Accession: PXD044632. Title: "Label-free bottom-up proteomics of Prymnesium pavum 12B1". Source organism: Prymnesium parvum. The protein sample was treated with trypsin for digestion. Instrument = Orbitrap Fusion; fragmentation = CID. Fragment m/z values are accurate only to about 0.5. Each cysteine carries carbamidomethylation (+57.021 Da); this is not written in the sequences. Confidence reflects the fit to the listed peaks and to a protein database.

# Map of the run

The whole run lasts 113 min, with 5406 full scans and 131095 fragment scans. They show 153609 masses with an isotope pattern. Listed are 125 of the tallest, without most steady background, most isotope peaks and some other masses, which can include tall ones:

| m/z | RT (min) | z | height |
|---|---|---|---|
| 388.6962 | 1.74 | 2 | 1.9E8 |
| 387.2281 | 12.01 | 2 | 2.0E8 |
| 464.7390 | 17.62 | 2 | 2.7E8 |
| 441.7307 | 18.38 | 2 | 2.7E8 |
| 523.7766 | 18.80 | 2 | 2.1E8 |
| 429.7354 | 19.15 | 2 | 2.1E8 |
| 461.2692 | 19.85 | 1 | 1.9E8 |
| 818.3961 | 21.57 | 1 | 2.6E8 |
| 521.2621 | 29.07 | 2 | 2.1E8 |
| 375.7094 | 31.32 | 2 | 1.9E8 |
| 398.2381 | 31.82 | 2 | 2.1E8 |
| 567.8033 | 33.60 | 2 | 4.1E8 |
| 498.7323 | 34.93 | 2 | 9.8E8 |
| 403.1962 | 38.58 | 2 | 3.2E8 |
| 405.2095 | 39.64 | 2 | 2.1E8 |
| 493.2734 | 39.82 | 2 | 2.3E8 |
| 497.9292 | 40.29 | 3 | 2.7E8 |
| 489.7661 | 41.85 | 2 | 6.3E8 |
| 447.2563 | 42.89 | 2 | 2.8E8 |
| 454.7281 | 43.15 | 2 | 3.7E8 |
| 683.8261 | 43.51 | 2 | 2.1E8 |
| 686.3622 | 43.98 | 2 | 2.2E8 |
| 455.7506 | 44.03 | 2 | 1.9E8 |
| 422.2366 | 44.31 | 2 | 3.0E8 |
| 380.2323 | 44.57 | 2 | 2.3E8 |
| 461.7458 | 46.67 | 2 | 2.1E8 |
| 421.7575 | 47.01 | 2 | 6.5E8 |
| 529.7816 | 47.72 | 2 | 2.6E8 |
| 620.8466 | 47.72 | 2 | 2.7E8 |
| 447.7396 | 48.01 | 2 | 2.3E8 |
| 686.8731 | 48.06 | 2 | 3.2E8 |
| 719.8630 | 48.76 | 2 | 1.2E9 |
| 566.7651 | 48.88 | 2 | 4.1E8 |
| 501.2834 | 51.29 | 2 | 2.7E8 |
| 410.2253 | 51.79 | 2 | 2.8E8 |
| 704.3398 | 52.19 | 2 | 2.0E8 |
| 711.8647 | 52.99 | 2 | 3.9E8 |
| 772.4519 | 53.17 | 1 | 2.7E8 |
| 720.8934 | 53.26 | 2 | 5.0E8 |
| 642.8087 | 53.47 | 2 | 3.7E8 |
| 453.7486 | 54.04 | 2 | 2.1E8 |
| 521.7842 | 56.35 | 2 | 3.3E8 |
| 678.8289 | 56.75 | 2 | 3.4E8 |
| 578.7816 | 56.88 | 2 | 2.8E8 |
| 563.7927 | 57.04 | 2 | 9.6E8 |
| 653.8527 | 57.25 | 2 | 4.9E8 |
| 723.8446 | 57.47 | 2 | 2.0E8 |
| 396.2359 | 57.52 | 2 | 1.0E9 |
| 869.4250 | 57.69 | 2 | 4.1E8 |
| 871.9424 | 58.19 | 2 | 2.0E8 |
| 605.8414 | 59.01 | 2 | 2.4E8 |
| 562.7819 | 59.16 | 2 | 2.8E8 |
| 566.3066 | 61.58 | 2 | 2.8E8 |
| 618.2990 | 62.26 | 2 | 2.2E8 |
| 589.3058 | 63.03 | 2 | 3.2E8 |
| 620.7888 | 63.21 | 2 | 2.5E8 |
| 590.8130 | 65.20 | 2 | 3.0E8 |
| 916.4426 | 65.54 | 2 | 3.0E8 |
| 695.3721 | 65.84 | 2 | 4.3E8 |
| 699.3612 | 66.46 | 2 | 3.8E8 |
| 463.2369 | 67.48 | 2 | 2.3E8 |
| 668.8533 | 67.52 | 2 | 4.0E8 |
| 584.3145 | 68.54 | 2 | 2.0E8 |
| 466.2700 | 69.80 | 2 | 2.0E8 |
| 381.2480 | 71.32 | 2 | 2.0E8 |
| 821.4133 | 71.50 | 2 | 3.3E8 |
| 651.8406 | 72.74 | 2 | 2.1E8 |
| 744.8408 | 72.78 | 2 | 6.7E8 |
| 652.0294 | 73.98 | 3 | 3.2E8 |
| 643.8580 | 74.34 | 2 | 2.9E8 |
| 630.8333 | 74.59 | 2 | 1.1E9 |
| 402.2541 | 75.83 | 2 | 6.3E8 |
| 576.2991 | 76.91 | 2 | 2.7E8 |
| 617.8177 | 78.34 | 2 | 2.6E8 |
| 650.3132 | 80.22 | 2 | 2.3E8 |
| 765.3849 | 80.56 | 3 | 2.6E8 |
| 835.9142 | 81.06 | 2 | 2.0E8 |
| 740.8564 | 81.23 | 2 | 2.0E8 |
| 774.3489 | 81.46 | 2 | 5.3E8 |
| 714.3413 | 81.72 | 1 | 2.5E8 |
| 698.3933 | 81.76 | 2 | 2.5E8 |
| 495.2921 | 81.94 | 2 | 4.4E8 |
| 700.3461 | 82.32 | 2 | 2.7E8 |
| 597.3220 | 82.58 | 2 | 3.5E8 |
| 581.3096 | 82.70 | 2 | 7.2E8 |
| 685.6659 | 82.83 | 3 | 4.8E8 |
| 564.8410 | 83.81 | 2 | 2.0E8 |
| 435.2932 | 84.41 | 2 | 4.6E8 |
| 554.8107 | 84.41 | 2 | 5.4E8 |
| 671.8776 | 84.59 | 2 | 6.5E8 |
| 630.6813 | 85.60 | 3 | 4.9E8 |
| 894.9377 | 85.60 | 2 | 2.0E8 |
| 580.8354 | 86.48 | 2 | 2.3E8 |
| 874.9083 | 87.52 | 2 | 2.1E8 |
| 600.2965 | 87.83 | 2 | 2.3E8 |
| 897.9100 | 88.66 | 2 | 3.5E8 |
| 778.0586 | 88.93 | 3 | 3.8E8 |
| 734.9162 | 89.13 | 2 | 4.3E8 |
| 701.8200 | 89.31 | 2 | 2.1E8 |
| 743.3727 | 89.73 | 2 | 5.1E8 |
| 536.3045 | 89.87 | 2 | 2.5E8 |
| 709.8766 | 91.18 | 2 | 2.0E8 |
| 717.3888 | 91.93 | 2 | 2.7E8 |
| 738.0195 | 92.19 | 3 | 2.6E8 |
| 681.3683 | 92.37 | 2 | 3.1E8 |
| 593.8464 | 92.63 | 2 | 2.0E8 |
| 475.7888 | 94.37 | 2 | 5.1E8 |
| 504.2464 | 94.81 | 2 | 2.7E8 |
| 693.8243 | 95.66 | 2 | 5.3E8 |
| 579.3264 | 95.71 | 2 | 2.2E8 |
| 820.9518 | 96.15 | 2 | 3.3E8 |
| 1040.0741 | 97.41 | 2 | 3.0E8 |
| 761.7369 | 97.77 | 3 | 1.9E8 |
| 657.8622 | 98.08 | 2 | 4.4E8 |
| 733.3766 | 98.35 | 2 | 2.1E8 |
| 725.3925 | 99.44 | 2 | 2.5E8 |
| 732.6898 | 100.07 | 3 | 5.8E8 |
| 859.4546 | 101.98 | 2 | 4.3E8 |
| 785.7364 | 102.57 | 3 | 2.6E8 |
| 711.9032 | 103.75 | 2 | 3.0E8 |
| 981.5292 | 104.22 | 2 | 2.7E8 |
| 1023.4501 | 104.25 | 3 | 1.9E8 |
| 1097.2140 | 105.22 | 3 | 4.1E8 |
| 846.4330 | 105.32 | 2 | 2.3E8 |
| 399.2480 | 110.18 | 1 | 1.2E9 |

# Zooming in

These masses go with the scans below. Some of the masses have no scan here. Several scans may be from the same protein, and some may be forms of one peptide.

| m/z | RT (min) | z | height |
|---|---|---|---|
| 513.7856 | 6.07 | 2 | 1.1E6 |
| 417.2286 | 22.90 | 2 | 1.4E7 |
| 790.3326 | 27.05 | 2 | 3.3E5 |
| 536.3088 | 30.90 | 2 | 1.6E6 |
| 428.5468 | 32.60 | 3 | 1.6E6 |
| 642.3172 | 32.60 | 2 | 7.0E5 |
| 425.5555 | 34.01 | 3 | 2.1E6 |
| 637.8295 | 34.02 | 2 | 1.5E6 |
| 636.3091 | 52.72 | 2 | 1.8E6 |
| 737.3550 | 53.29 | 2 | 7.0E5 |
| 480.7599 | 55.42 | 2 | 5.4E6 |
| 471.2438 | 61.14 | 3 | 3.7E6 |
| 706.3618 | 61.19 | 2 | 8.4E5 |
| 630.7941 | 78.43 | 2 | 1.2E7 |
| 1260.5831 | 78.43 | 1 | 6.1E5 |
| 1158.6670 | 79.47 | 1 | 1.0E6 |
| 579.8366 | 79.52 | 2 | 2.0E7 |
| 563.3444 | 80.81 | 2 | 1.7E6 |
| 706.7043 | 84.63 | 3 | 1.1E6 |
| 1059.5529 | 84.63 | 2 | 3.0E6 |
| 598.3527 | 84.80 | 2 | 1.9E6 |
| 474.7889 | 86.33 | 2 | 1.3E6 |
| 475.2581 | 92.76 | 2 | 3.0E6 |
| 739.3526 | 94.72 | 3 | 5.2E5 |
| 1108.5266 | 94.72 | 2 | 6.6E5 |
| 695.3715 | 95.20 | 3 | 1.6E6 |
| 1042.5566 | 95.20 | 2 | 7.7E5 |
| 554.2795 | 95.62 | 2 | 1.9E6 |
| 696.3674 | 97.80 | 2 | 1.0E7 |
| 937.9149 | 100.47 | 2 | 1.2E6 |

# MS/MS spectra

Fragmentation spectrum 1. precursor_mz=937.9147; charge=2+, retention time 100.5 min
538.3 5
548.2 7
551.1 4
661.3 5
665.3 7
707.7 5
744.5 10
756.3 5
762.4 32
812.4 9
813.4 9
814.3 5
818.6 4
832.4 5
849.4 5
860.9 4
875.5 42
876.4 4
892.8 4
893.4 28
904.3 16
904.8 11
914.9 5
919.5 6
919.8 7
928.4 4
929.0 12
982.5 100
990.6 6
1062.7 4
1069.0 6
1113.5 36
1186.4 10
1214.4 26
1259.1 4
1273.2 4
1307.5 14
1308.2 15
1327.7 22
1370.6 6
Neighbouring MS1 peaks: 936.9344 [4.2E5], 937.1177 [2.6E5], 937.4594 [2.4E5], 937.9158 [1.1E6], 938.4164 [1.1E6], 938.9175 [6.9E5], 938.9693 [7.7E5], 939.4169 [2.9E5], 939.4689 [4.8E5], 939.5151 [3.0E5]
Candidate: GYDLVLTMPESMSM[Oxidation]ER, probability 0.70 or GYDLVLTMPESM[Oxidation]SMER, probability 0.20
Ion assignments, taking the likeliest candidate: y4 (538.3) | y6 (756.3) | y8 (982.5) | y9 (1113.5) | y10 (1214.4) | y11 (1327.7) | b6 (661.3) | b7 (762.4) | b8 (893.4) | b9 (990.6) | b7-H2O (744.5) | b8-H2O (875.5) | precursor-H2O^2+ (929.0) | b8-H2O isotope (876.4)

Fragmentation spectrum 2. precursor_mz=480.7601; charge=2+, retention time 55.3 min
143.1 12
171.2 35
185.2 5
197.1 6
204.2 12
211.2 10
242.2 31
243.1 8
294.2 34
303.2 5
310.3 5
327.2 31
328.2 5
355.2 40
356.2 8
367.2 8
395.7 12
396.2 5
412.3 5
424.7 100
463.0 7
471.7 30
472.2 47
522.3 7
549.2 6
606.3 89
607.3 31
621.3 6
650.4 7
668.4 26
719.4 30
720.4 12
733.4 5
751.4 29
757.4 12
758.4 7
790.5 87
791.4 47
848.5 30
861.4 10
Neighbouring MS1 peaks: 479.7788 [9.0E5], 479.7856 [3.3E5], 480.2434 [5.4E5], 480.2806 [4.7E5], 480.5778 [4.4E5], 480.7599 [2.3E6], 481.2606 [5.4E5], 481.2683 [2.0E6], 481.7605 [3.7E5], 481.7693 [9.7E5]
Candidate: VAALGDMVGK, probability 0.99
Ion assignments: y2 (204.2) | y3 (303.2) | y5 (549.2) | y6 (606.3) | y7 (719.4) | y8 (790.5) | y8^2+ (395.7) | y9 (861.4) | b2 (171.2) | b3 (242.2) | b4 (355.2) | b5 (412.3) | b8 (757.4) | a2 (143.1) | a4 (327.2) | precursor-H2O^2+ (472.2) | b4 isotope (356.2) | y6 isotope (607.3) | y7 isotope (720.4) | b8 isotope (758.4) | y8 isotope (791.4)

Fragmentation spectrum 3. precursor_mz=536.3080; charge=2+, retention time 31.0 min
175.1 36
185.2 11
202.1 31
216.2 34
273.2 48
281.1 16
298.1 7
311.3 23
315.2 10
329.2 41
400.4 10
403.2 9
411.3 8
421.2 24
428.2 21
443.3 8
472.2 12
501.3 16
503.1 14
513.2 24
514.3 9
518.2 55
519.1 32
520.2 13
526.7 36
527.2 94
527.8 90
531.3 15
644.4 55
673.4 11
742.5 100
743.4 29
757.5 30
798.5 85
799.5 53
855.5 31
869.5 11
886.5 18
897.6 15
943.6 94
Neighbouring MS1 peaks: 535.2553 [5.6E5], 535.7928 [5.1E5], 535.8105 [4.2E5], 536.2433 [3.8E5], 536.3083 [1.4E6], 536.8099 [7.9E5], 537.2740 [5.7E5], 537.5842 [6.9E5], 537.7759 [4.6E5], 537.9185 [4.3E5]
Candidate: KGEIIQVER, probability 0.99
Ion assignments: y1 (175.1) | y3 (403.2) | y4 (531.3) | y5 (644.4) | y6 (757.5) | y7 (886.5) | y8 (943.6) | y8^2+ (472.2) | b3 (315.2) | b4 (428.2) | b8 (897.6) | y4-H2O (513.2) | b3-NH3 (298.1) | b4-NH3 (411.3) | y7-NH3 or a8 (869.5) | precursor-H2O^2+ (527.2)

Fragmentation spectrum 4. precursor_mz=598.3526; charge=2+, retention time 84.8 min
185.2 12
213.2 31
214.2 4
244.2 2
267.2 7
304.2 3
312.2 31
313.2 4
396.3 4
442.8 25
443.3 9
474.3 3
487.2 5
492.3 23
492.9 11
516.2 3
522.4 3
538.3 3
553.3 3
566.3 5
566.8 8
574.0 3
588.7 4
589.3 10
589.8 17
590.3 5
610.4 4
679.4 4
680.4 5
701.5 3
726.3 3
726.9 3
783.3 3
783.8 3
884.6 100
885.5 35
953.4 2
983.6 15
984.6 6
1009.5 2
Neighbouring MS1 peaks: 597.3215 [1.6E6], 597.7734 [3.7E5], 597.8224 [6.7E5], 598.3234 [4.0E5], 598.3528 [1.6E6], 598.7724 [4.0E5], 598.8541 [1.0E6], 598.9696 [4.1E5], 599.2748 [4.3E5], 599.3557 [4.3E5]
Candidate: LVVPLAEVAER, probability 0.99
Ion assignments: y2 (304.2) | y4 (474.3) | y8 (884.6) | y8^2+ (442.8) | y9 (983.6) | y9^2+ (492.3) | b2 (213.2) | b3 (312.2) | b5 (522.4) | a2 (185.2) | precursor-H2O^2+ (589.3) | y8 isotope (885.5) | y9 isotope (984.6)

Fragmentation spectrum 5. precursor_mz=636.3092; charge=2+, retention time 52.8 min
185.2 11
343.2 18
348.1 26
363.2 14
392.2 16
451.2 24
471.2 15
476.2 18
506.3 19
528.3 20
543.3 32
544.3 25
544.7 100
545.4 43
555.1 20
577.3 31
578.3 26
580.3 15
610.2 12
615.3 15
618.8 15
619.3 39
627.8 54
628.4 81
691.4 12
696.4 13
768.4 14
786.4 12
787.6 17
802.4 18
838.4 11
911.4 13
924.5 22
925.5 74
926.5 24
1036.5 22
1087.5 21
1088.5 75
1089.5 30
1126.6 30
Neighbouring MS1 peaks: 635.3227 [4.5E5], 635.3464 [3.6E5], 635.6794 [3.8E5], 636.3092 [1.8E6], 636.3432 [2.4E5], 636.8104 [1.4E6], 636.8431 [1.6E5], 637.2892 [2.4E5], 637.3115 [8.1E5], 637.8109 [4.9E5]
Candidate: IAYSM[Oxidation]ITEAEK, probability 0.99
Ion assignments: y4 (476.2) | y5 (577.3) | y8 (924.5) | y9 (1087.5) | y9^2+ (544.7) | b2 (185.2) | b3 (348.1) | b8 (925.5) | a7 (768.4) | b8 isotope (926.5)

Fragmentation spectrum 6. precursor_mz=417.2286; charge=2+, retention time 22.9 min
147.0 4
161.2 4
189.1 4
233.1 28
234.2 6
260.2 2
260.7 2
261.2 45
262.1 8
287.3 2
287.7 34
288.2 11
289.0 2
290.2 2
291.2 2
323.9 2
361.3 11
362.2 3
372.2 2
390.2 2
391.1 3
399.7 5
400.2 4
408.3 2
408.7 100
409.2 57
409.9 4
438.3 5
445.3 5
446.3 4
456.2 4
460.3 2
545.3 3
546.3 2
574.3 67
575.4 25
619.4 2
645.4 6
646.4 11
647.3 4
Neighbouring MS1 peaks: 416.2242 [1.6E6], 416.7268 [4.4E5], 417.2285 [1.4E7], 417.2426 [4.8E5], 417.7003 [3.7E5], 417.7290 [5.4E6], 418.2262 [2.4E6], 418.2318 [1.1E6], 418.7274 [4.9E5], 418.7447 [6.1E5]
Candidate: GMTVQGLK, probability 0.30
Ion assignments: y1 (147.0) | y2 (260.2) | y4 (445.3) | y6 (645.4) | b2 (189.1) | b6 (574.3) | a2 (161.2) | a4 (361.3) | precursor-H2O^2+ (408.7) | b6 isotope (575.4)

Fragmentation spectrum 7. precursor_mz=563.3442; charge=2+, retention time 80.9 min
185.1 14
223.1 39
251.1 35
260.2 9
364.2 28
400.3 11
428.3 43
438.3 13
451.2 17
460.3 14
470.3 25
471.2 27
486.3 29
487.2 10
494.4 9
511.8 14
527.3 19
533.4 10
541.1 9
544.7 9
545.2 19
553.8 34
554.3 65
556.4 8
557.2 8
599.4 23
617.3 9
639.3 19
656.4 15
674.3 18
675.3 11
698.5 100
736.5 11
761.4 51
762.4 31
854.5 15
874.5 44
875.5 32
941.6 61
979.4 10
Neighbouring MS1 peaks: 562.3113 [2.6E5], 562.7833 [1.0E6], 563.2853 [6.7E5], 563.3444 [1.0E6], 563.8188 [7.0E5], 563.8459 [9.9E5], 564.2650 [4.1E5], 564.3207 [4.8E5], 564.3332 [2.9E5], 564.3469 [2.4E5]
Candidate: AISGVVEPLLK, probability 0.99
Ion assignments: y2 (260.2) | y4 (470.3) | y5 (599.4) | y6 (698.5) | y8 (854.5) | y9 (941.6) | y9^2+ (471.2) | b2 (185.1) | b5 (428.3) | b6 (527.3) | b7 (656.4) | a5 (400.3) | precursor-H2O^2+ (554.3)

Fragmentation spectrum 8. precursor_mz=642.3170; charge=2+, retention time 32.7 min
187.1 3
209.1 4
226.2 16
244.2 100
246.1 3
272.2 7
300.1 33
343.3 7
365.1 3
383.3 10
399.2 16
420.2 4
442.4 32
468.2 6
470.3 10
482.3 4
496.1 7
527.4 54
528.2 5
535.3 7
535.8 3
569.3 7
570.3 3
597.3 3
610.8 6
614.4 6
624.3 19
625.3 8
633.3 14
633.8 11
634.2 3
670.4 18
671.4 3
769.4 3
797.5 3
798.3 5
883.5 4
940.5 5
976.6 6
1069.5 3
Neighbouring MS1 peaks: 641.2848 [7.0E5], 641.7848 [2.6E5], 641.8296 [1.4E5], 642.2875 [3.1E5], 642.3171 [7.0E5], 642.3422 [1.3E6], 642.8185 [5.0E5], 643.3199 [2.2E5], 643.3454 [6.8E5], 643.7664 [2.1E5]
Candidate: DVEGNVTSVHAR, probability 0.99
Ion assignments: y2 (246.1) | y3 (383.3) | y4 (482.3) | y5 (569.3) | y6 (670.4) | y7 (769.4) | y8^2+ (442.4) | y9 (940.5) | y10 (1069.5) | y10^2+ (535.3) | b6 (614.4) | b6-NH3 (597.3) | a2 (187.1) | precursor-H2O^2+ (633.3) | y5 isotope (570.3) | y6 isotope (671.4)

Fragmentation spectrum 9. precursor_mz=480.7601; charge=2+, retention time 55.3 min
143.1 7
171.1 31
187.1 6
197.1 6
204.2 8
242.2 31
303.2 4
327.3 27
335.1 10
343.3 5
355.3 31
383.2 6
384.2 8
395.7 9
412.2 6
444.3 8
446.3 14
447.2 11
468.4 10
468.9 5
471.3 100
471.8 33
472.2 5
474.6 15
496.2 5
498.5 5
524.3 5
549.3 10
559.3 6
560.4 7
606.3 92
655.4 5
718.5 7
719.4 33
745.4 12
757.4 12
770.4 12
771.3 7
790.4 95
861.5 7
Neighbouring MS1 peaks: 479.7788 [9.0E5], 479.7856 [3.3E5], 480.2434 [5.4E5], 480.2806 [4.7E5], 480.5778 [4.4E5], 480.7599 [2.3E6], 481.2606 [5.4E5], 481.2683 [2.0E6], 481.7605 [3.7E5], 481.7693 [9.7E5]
Same precursor as scan 2 and at about the same time. The peaks in common include that scan's y2, y3, y5, y6, y7, y8, y8^2+ and y9.
Candidate: VAALGDMVGK, probability 0.99
Ion assignments: y2 (204.2) | y3 (303.2) | y5 (549.3) | y6 (606.3) | y7 (719.4) | y8 (790.4) | y8^2+ (395.7) | y9 (861.5) | b2 (171.1) | b3 (242.2) | b4 (355.3) | b5 (412.2) | b8 (757.4) | y2-NH3 (187.1) | a2 (143.1) | a4 (327.3) | precursor-H2O^2+ (471.3)

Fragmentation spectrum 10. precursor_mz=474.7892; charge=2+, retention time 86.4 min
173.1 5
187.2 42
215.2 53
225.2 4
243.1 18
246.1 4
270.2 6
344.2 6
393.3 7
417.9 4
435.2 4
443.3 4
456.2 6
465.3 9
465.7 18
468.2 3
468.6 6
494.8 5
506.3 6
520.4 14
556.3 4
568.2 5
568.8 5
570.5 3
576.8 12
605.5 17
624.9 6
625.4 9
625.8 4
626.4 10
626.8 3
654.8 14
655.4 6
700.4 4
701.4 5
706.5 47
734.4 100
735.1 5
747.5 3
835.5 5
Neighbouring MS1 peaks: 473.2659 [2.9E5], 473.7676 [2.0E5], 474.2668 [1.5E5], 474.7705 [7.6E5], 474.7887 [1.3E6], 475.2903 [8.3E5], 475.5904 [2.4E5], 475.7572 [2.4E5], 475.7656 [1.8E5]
Candidate: TLEVLFVK, probability 0.99
Ion assignments: y2 (246.1) | y3 (393.3) | y4 (506.3) | y5 (605.5) | y6 (734.4) | b2 (215.2) | b3 (344.2) | b4 (443.3) | b5 (556.3) | a2 (187.2) | precursor-H2O^2+ (465.7)

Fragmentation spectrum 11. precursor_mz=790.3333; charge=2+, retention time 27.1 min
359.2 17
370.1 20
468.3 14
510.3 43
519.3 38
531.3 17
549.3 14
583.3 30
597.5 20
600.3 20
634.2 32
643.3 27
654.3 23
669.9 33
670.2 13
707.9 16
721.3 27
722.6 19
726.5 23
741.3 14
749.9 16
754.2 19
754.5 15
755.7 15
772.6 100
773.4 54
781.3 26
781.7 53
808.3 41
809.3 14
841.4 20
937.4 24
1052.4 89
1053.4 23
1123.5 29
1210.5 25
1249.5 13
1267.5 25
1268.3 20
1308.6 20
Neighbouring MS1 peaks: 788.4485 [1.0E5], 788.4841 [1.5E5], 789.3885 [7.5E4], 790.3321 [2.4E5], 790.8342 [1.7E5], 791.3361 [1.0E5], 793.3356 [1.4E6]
Candidate: LGAAGSADESSDCSPR, probability 0.99
Ion assignments: y3 (359.2) | y4 (519.3) | y5 (634.2) | y6 (721.3) | y7 (808.3) | y8 (937.4) | y9 (1052.4) | y10 (1123.5) | y11 (1210.5) | y12 (1267.5) | y13^2+ (669.9) | b5 (370.1) | b8 (643.3) | b14 (1308.6) | y12-H2O (1249.5) | b7-H2O (510.3) | b10-H2O (841.4) | precursor-H2O^2+ (781.7) | y7 isotope (809.3) | y9 isotope (1053.4) | y12 isotope (1268.3)

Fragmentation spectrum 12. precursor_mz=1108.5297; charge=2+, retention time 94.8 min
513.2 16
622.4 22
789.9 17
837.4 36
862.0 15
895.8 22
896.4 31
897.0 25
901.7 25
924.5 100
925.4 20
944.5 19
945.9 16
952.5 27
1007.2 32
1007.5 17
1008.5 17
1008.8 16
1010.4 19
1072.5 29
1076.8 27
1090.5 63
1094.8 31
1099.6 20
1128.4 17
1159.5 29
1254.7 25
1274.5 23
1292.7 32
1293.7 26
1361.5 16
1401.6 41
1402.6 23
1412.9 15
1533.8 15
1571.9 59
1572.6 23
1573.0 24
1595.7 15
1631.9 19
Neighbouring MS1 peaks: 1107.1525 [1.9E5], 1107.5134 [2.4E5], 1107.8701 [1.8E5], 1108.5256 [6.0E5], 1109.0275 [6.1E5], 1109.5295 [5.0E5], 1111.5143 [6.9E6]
Candidate: ELATTEGLM[Oxidation]CGISSGASVFAAK, probability 0.90
Ion assignments: y6 (622.4) | y9 (837.4) | y10 (924.5) | y12 (1094.8) | y13 (1254.7) | y14 (1401.6) | y16 (1571.9) | y18^2+ (901.7) | b12 (1292.7) | b9-H2O (944.5) | b12-H2O (1274.5) | precursor-H2O^2+ (1099.6) | y10 isotope (925.4) | b12 isotope (1293.7) | y14 isotope (1402.6)

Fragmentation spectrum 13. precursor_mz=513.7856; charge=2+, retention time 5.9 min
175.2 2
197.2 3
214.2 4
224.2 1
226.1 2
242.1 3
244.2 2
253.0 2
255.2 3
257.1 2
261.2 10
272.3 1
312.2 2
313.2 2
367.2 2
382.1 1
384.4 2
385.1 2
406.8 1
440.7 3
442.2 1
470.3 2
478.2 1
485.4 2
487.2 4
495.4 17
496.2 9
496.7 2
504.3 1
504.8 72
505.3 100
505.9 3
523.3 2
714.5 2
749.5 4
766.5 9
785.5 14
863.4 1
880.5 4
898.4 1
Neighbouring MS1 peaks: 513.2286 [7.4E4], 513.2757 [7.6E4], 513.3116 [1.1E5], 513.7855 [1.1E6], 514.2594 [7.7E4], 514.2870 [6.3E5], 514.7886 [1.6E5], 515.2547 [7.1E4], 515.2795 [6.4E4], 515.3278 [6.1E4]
Candidate: QLAARPENK, probability 0.99
Ion assignments: y2 (261.2) | y4 (487.2) | y6 (714.5) | y7 (785.5) | b2 (242.1) | b3 (313.2) | b7 (766.5) | b8 (880.5) | y4-NH3 (470.3) | b2-H2O (224.2) | b4-NH3 (367.2) | b7-NH3 (749.5) | a2 (214.2) | precursor-H2O^2+ (504.8)

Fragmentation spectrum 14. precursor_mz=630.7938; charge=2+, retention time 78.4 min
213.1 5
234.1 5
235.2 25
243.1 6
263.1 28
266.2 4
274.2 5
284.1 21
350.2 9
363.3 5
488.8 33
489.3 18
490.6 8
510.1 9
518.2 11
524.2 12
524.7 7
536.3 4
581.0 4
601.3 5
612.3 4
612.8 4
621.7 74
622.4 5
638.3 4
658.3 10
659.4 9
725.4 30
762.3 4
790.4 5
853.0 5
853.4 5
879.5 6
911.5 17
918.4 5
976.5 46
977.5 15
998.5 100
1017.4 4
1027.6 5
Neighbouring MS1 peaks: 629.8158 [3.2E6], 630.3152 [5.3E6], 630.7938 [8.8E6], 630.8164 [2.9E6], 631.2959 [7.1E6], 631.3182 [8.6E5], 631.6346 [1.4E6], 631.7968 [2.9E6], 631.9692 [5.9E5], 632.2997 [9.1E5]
Candidate: VYSWSQFESK, probability 0.99
Ion assignments: y2 (234.1) | y3 (363.3) | y4 (510.1) | y5 (638.3) | y6 (725.4) | y7 (911.5) | y8 (998.5) | b2 (263.1) | b3 (350.2) | b4 (536.3) | b8 (1027.6) | b4-H2O (518.2) | a2 (235.2) | precursor-H2O^2+ (621.7)

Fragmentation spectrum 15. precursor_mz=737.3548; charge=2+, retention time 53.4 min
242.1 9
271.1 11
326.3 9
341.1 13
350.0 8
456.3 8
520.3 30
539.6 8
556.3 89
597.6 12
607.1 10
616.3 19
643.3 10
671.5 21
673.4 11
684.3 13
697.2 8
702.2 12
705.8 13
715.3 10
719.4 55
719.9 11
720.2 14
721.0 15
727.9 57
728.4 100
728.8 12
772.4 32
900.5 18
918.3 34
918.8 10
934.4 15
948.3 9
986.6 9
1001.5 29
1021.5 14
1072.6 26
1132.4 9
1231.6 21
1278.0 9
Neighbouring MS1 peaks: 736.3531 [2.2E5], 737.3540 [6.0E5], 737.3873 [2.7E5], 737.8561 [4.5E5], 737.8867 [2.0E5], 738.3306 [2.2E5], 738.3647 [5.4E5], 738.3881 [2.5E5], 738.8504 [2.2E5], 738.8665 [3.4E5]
Candidate: VGNMATQTDPLNGR, probability 0.99
Ion assignments: y5 (556.3) | y6 (671.5) | y7 (772.4) | y8 (900.5) | y9 (1001.5) | y10 (1072.6) | b3 (271.1) | b7 (702.2) | b9 (918.3) | b5-NH3 (456.3) | b7-H2O (684.3) | precursor-H2O^2+ (728.4)

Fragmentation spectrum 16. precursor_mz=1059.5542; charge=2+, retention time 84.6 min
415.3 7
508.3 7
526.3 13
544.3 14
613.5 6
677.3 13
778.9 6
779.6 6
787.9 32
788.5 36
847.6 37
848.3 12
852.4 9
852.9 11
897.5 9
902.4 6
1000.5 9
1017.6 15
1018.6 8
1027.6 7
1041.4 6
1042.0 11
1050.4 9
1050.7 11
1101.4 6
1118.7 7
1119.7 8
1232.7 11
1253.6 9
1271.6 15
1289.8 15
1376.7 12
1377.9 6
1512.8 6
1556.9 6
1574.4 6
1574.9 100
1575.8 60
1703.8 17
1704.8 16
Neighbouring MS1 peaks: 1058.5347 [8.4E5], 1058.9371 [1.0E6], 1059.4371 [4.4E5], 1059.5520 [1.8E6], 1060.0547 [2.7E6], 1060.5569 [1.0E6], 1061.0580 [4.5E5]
Candidate: TTLVEPTSGNTGIGLAM[Oxidation]VAAAK, probability 0.99
Ion assignments: y7 (677.3) | y9 (847.6) | y11 (1017.6) | y12 (1118.7) | y13 (1232.7) | y14 (1289.8) | y15 (1376.7) | y17 (1574.9) | y17^2+ (787.9) | y18 (1703.8) | y18^2+ (852.9) | b4 (415.3) | b5 (544.3) | b10 (1000.5) | b13 (1271.6) | b16 (1512.8) | y17-H2O (1556.9) | y17-H2O^2+ (778.9) | b5-H2O (526.3) | b13-H2O (1253.6) | a6 (613.5) | precursor-H2O^2+ (1050.7) | y11 isotope (1018.6) | y15 isotope (1377.9) | y17 isotope (1575.8) | y18 isotope (1704.8)

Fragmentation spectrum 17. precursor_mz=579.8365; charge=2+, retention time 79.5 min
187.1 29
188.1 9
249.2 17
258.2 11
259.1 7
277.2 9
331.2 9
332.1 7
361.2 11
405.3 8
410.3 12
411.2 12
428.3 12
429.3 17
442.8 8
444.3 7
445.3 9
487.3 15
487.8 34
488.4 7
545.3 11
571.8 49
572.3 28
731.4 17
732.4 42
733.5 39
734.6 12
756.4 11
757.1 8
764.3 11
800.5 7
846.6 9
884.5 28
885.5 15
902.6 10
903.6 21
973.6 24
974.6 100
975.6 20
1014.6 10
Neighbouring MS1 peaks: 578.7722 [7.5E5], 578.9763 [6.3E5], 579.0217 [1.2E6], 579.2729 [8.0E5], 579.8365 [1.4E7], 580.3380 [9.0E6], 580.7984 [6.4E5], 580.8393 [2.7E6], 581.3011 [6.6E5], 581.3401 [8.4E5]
Candidate: SVAGLDATILAK, probability 0.99
Ion assignments: y3 (331.2) | y4 (444.3) | y5 (545.3) | y7 (731.4) | y10^2+ (487.3) | b2 (187.1) | b3 (258.2) | b5 (428.3) | y9-NH3 (884.5) | b5-H2O (410.3) | a9 (800.5) | y9-NH3 isotope (885.5)

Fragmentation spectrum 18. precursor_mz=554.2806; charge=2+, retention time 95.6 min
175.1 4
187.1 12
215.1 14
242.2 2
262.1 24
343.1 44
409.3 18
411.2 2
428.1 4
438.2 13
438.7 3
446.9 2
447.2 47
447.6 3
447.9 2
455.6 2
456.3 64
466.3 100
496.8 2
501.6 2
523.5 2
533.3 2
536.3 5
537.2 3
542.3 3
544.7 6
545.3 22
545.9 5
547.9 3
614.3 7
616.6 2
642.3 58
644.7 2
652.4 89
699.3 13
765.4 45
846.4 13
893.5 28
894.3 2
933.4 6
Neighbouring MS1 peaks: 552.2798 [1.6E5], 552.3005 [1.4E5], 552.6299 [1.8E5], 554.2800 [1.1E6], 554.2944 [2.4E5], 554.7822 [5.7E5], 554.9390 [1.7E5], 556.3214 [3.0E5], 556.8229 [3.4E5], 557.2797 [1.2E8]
Candidate: DVQLWGFSR, probability 0.99
Ion assignments: y1 (175.1) | y2 (262.1) | y3 (409.3) | y4 (466.3) | y5 (652.4) | y6 (765.4) | y7 (893.5) | y7^2+ (447.2) | b2 (215.1) | b3 (343.1) | b4 (456.3) | b5 (642.3) | b6 (699.3) | b7 (846.4) | b8 (933.4) | b4-H2O (438.2) | a2 (187.1) | a5 (614.3) | precursor-H2O^2+ (545.3)

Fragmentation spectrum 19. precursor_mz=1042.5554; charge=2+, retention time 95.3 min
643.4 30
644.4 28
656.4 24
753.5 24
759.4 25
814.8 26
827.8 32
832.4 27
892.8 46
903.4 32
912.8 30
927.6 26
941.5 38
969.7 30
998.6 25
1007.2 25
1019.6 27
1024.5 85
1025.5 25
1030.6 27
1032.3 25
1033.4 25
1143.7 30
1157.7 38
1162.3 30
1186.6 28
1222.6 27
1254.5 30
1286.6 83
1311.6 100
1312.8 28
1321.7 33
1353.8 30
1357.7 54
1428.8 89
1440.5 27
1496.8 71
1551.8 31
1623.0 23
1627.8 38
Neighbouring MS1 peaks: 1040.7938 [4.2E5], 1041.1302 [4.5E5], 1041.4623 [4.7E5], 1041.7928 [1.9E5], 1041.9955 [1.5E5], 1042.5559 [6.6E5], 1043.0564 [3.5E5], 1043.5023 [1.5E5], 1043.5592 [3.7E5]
Candidate: SALEAAIAAETDPVKVEELK, probability 0.90
Ion assignments: y8 (941.5) | y10 (1157.7) | y11 (1286.6) | y12 (1357.7) | y13 (1428.8) | b7 (656.4) | b10 (927.6) | b12 (1143.7) | b19^2+ (969.7) | b13-H2O (1222.6) | precursor-H2O^2+ (1033.4)

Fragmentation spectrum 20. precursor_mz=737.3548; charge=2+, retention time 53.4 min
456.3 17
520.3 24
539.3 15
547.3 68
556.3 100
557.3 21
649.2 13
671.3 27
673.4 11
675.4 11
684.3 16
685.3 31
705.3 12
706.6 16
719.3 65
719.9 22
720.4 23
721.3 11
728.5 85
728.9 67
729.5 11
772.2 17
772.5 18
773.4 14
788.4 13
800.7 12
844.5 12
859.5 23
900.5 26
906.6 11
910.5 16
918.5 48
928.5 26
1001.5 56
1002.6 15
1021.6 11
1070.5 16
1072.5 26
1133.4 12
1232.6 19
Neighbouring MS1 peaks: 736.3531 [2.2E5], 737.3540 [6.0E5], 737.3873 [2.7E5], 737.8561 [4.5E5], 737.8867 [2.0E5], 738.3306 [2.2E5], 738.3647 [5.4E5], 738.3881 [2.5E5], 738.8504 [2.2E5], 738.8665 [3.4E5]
The same precursor as scan 15 and at about the same time. Shared peaks include scan 15's b9, y5, y6, y7, y8, y9 and y10.
Candidate: VGNMATQTDPLNGR, probability 0.90
Ion assignments: y5 (556.3) | y6 (671.3) | y7 (772.5) | y8 (900.5) | y9 (1001.5) | y10 (1072.5) | b9 (918.5) | y5-NH3 (539.3) | b5-NH3 (456.3) | b7-H2O (684.3) | b7-NH3 (685.3) | precursor-H2O^2+ (728.5) | y5 isotope (557.3) | y9 isotope (1002.6)

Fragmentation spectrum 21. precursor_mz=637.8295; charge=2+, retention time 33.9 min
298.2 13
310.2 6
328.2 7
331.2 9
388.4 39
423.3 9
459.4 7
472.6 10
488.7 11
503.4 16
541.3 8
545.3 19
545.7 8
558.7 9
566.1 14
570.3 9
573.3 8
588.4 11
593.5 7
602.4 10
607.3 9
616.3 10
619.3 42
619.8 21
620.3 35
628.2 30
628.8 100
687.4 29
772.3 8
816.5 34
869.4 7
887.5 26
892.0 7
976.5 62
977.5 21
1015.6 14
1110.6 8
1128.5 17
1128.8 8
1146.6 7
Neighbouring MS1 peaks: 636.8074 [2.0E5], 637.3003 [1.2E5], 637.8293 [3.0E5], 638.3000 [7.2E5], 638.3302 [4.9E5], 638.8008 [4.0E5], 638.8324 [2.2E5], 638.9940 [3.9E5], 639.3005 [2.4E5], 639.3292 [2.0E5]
Candidate: ASGDKEALDGALK, probability 0.99
Ion assignments: y4 (388.4) | y5 (503.4) | y7 (687.4) | y8 (816.5) | y12^2+ (602.4) | b5 (459.4) | b6 (588.4) | b8 (772.3) | b9 (887.5) | b11 (1015.6) | y12-H2O^2+ (593.5) | b6-H2O (570.3) | b9-H2O (869.4) | b12-H2O (1110.6) | b4 or y3 (331.2) | precursor-H2O^2+ (628.8)

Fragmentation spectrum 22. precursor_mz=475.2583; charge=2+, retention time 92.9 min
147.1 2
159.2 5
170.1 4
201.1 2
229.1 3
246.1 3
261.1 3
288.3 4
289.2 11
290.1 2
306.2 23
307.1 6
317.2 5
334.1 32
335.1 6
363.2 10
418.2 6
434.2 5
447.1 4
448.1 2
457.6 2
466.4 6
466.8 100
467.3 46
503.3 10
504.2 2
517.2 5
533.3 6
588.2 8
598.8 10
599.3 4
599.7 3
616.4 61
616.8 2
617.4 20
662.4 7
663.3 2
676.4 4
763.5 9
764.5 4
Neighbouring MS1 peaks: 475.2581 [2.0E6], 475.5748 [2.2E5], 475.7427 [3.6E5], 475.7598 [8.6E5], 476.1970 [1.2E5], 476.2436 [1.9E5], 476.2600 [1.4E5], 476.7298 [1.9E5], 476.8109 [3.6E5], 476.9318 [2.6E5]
Candidate: WFLENLK, probability 0.98
Ion assignments: y1 (147.1) | y4 (503.3) | y5 (616.4) | y6 (763.5) | b2 (334.1) | b3 (447.1) | y5-NH3 (599.3) | a2 (306.2) | a5 (662.4) | precursor-H2O^2+ (466.4) | y4 isotope (504.2) | y6 isotope (764.5)

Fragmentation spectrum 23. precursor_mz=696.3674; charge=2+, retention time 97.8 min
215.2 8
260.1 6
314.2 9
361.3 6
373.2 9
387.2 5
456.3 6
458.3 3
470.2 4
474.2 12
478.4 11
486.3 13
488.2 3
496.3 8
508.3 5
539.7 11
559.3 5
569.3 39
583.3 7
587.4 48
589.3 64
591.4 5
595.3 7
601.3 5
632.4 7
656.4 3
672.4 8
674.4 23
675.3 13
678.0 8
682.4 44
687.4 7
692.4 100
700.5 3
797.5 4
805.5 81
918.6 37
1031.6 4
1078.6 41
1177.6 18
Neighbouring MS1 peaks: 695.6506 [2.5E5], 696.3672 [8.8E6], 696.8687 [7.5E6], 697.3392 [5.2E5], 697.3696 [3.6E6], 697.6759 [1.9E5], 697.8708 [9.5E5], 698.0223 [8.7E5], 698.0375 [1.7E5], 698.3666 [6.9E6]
Candidate: TIVCIIPSFGER, probability 0.99
Ion assignments: y3 (361.3) | y4 (508.3) | y5 (595.3) | y6 (692.4) | y7 (805.5) | y8 (918.6) | y9 (1078.6) | y9^2+ (539.7) | y10 (1177.6) | y10^2+ (589.3) | b2 (215.2) | b3 (314.2) | b4 (474.2) | b5 (587.4) | b6 (700.5) | b7 (797.5) | b9 (1031.6) | y6-H2O (674.4) | b4-H2O (456.3) | b5-H2O (569.3) | b6-H2O (682.4) | a5 (559.3) | a6 (672.4) | precursor-H2O^2+ (687.4)

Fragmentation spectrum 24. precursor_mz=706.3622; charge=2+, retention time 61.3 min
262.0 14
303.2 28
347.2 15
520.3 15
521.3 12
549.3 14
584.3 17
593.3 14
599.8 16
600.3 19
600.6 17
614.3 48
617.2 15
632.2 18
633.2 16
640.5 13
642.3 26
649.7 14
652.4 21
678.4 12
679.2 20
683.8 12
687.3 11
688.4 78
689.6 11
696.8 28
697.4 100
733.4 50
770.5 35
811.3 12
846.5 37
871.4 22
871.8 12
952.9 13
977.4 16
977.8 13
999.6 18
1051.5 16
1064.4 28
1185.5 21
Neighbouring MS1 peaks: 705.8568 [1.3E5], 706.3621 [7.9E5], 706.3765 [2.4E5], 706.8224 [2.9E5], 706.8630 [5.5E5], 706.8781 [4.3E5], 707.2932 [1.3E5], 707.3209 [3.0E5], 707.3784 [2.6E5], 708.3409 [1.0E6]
Candidate: IAYSMITEAEKR, probability 0.99
Ion assignments: y2 (303.2) | y5 (632.2) | y6 (733.4) | y7 (846.5) | y8 (977.4) | y9 (1064.4) | y10^2+ (614.3) | y11^2+ (649.7) | b6 (679.2) | precursor-H2O^2+ (697.4)

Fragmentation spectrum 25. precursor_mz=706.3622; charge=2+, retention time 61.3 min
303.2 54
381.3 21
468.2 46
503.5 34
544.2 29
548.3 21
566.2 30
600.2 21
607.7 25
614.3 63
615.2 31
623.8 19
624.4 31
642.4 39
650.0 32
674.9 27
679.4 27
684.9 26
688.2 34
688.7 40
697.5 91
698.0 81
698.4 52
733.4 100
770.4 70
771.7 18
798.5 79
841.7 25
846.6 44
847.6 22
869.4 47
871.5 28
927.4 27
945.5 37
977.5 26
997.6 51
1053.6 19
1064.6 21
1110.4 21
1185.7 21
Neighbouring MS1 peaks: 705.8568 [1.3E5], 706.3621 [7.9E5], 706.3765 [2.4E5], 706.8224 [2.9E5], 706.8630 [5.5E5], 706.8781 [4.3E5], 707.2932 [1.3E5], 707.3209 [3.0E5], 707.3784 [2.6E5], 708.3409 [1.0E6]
The same precursor as scan 24 and at about the same time. The peaks in common include scan 24's b6, y2, y6, y7, y8, y9, y10^2+ and y11^2+.
Candidate: IAYSMITEAEKR, probability 0.99
Ion assignments: y2 (303.2) | y4 (503.5) | y6 (733.4) | y7 (846.6) | y8 (977.5) | y9 (1064.6) | y10^2+ (614.3) | y11^2+ (650.0) | b5 (566.2) | b6 (679.4) | b5-H2O (548.3) | precursor-H2O^2+ (697.5) | y7 isotope (847.6)

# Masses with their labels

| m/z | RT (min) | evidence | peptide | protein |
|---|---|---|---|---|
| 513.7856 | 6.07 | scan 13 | QLAARPENK | Cysteine synthase (A0AB34IZ40) |
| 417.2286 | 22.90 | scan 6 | GMTVQGLK (only a guess) | glutamate--tRNA ligase (A0AB34JQQ0), if the peptide is right |
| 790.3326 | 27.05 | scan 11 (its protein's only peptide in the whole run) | LGAAGSADESSDCSPR | Nucleotide-diphospho-sugar transferase domain-containing protein (A0AB34JBY7) (rests on one peptide) |
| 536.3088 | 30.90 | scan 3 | KGEIIQVER | glutamate--tRNA ligase (A0AB34JQQ0) |
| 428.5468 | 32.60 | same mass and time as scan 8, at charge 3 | DVEGNVTSVHAR | glutamate--tRNA ligase (A0AB34JQQ0) |
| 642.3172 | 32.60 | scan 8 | DVEGNVTSVHAR | glutamate--tRNA ligase (A0AB34JQQ0) |
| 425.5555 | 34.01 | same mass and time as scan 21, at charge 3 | ASGDKEALDGALK | glutamate--tRNA ligase (A0AB34JQQ0) |
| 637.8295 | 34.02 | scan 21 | ASGDKEALDGALK | glutamate--tRNA ligase (A0AB34JQQ0) |
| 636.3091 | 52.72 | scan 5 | IAYSM[Oxidation]ITEAEK | Cysteine synthase (A0AB34IZ40) |
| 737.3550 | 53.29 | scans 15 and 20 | VGNMATQTDPLNGR | Poly(A) RNA polymerase mitochondrial-like central palm domain-containing protein (A0AB34JA04) |
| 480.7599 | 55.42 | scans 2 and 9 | VAALGDMVGK | Cysteine synthase (A0AB34IZ40) |
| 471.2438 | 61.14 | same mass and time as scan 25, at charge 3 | IAYSMITEAEKR | Cysteine synthase (A0AB34IZ40) |
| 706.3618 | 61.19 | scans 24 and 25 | IAYSMITEAEKR | Cysteine synthase (A0AB34IZ40) |
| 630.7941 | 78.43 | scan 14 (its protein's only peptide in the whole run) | VYSWSQFESK | Cytochrome b-c1 complex subunit 8 (A0AB34IV84) (rests on one peptide) |
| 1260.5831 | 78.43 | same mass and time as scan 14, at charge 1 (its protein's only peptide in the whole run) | VYSWSQFESK | Cytochrome b-c1 complex subunit 8 (A0AB34IV84) (rests on one peptide) |
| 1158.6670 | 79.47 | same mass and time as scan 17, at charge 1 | SVAGLDATILAK | Cysteine synthase (A0AB34IZ40) |
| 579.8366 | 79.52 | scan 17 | SVAGLDATILAK | Cysteine synthase (A0AB34IZ40) |
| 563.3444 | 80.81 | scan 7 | AISGVVEPLLK | Ribosomal RNA-processing protein 1 homolog (A0AB34JSD1) |
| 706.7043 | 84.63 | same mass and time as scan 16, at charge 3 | TTLVEPTSGNTGIGLAM[Oxidation]VAAAK | Cysteine synthase (A0AB34IZ40) |
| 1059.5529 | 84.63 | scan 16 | TTLVEPTSGNTGIGLAM[Oxidation]VAAAK | Cysteine synthase (A0AB34IZ40) |
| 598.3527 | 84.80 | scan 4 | LVVPLAEVAER | Ribosomal RNA-processing protein 1 homolog (A0AB34JSD1) |
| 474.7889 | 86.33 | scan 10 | TLEVLFVK | glutamate--tRNA ligase (A0AB34JQQ0) |
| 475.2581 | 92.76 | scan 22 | WFLENLK | glutamate--tRNA ligase (A0AB34JQQ0) |
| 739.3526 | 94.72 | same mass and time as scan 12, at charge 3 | ELATTEGLM[Oxidation]CGISSGASVFAAK | Cysteine synthase (A0AB34IZ40) |
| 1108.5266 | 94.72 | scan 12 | ELATTEGLM[Oxidation]CGISSGASVFAAK | Cysteine synthase (A0AB34IZ40) |
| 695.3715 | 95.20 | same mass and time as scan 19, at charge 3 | SALEAAIAAETDPVKVEELK | glutamate--tRNA ligase (A0AB34JQQ0) |
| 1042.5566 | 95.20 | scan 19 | SALEAAIAAETDPVKVEELK | glutamate--tRNA ligase (A0AB34JQQ0) |
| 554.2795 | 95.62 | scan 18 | DVQLWGFSR | glutamate--tRNA ligase (A0AB34JQQ0) |
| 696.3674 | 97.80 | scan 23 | TIVCIIPSFGER | Cysteine synthase (A0AB34IZ40) |
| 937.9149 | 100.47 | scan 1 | GYDLVLTMPESMSM[Oxidation]ER (site uncertain) | Cysteine synthase (A0AB34IZ40) |

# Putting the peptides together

- Scans 1, 2, 5, 9, 12, 13, 16, 17, 23, 24 and 25: 9 peptides of Cysteine synthase (AB1Y20_004784, A0AB34IZ40). These scans cover residues 32-41, 66-77, 91-102, 110-147, 301-331 and 334-345 of its 369 residues.
- Scans 3, 8, 10, 18, 19, 21 and 22: 7 peptides of glutamate--tRNA ligase (AB1Y20_018074, A0AB34JQQ0). These scans cover residues 22-34, 45-64, 173-180, 578-584, 587-595, 754-765 and 836-844 of its 878 residues. Scan 6 may belong here too.
- Scans 4 and 7: 2 peptides of Ribosomal RNA-processing protein 1 homolog (AB1Y20_018773, A0AB34JSD1). These scans cover residues 223-233 and 249-259 of its 461 residues.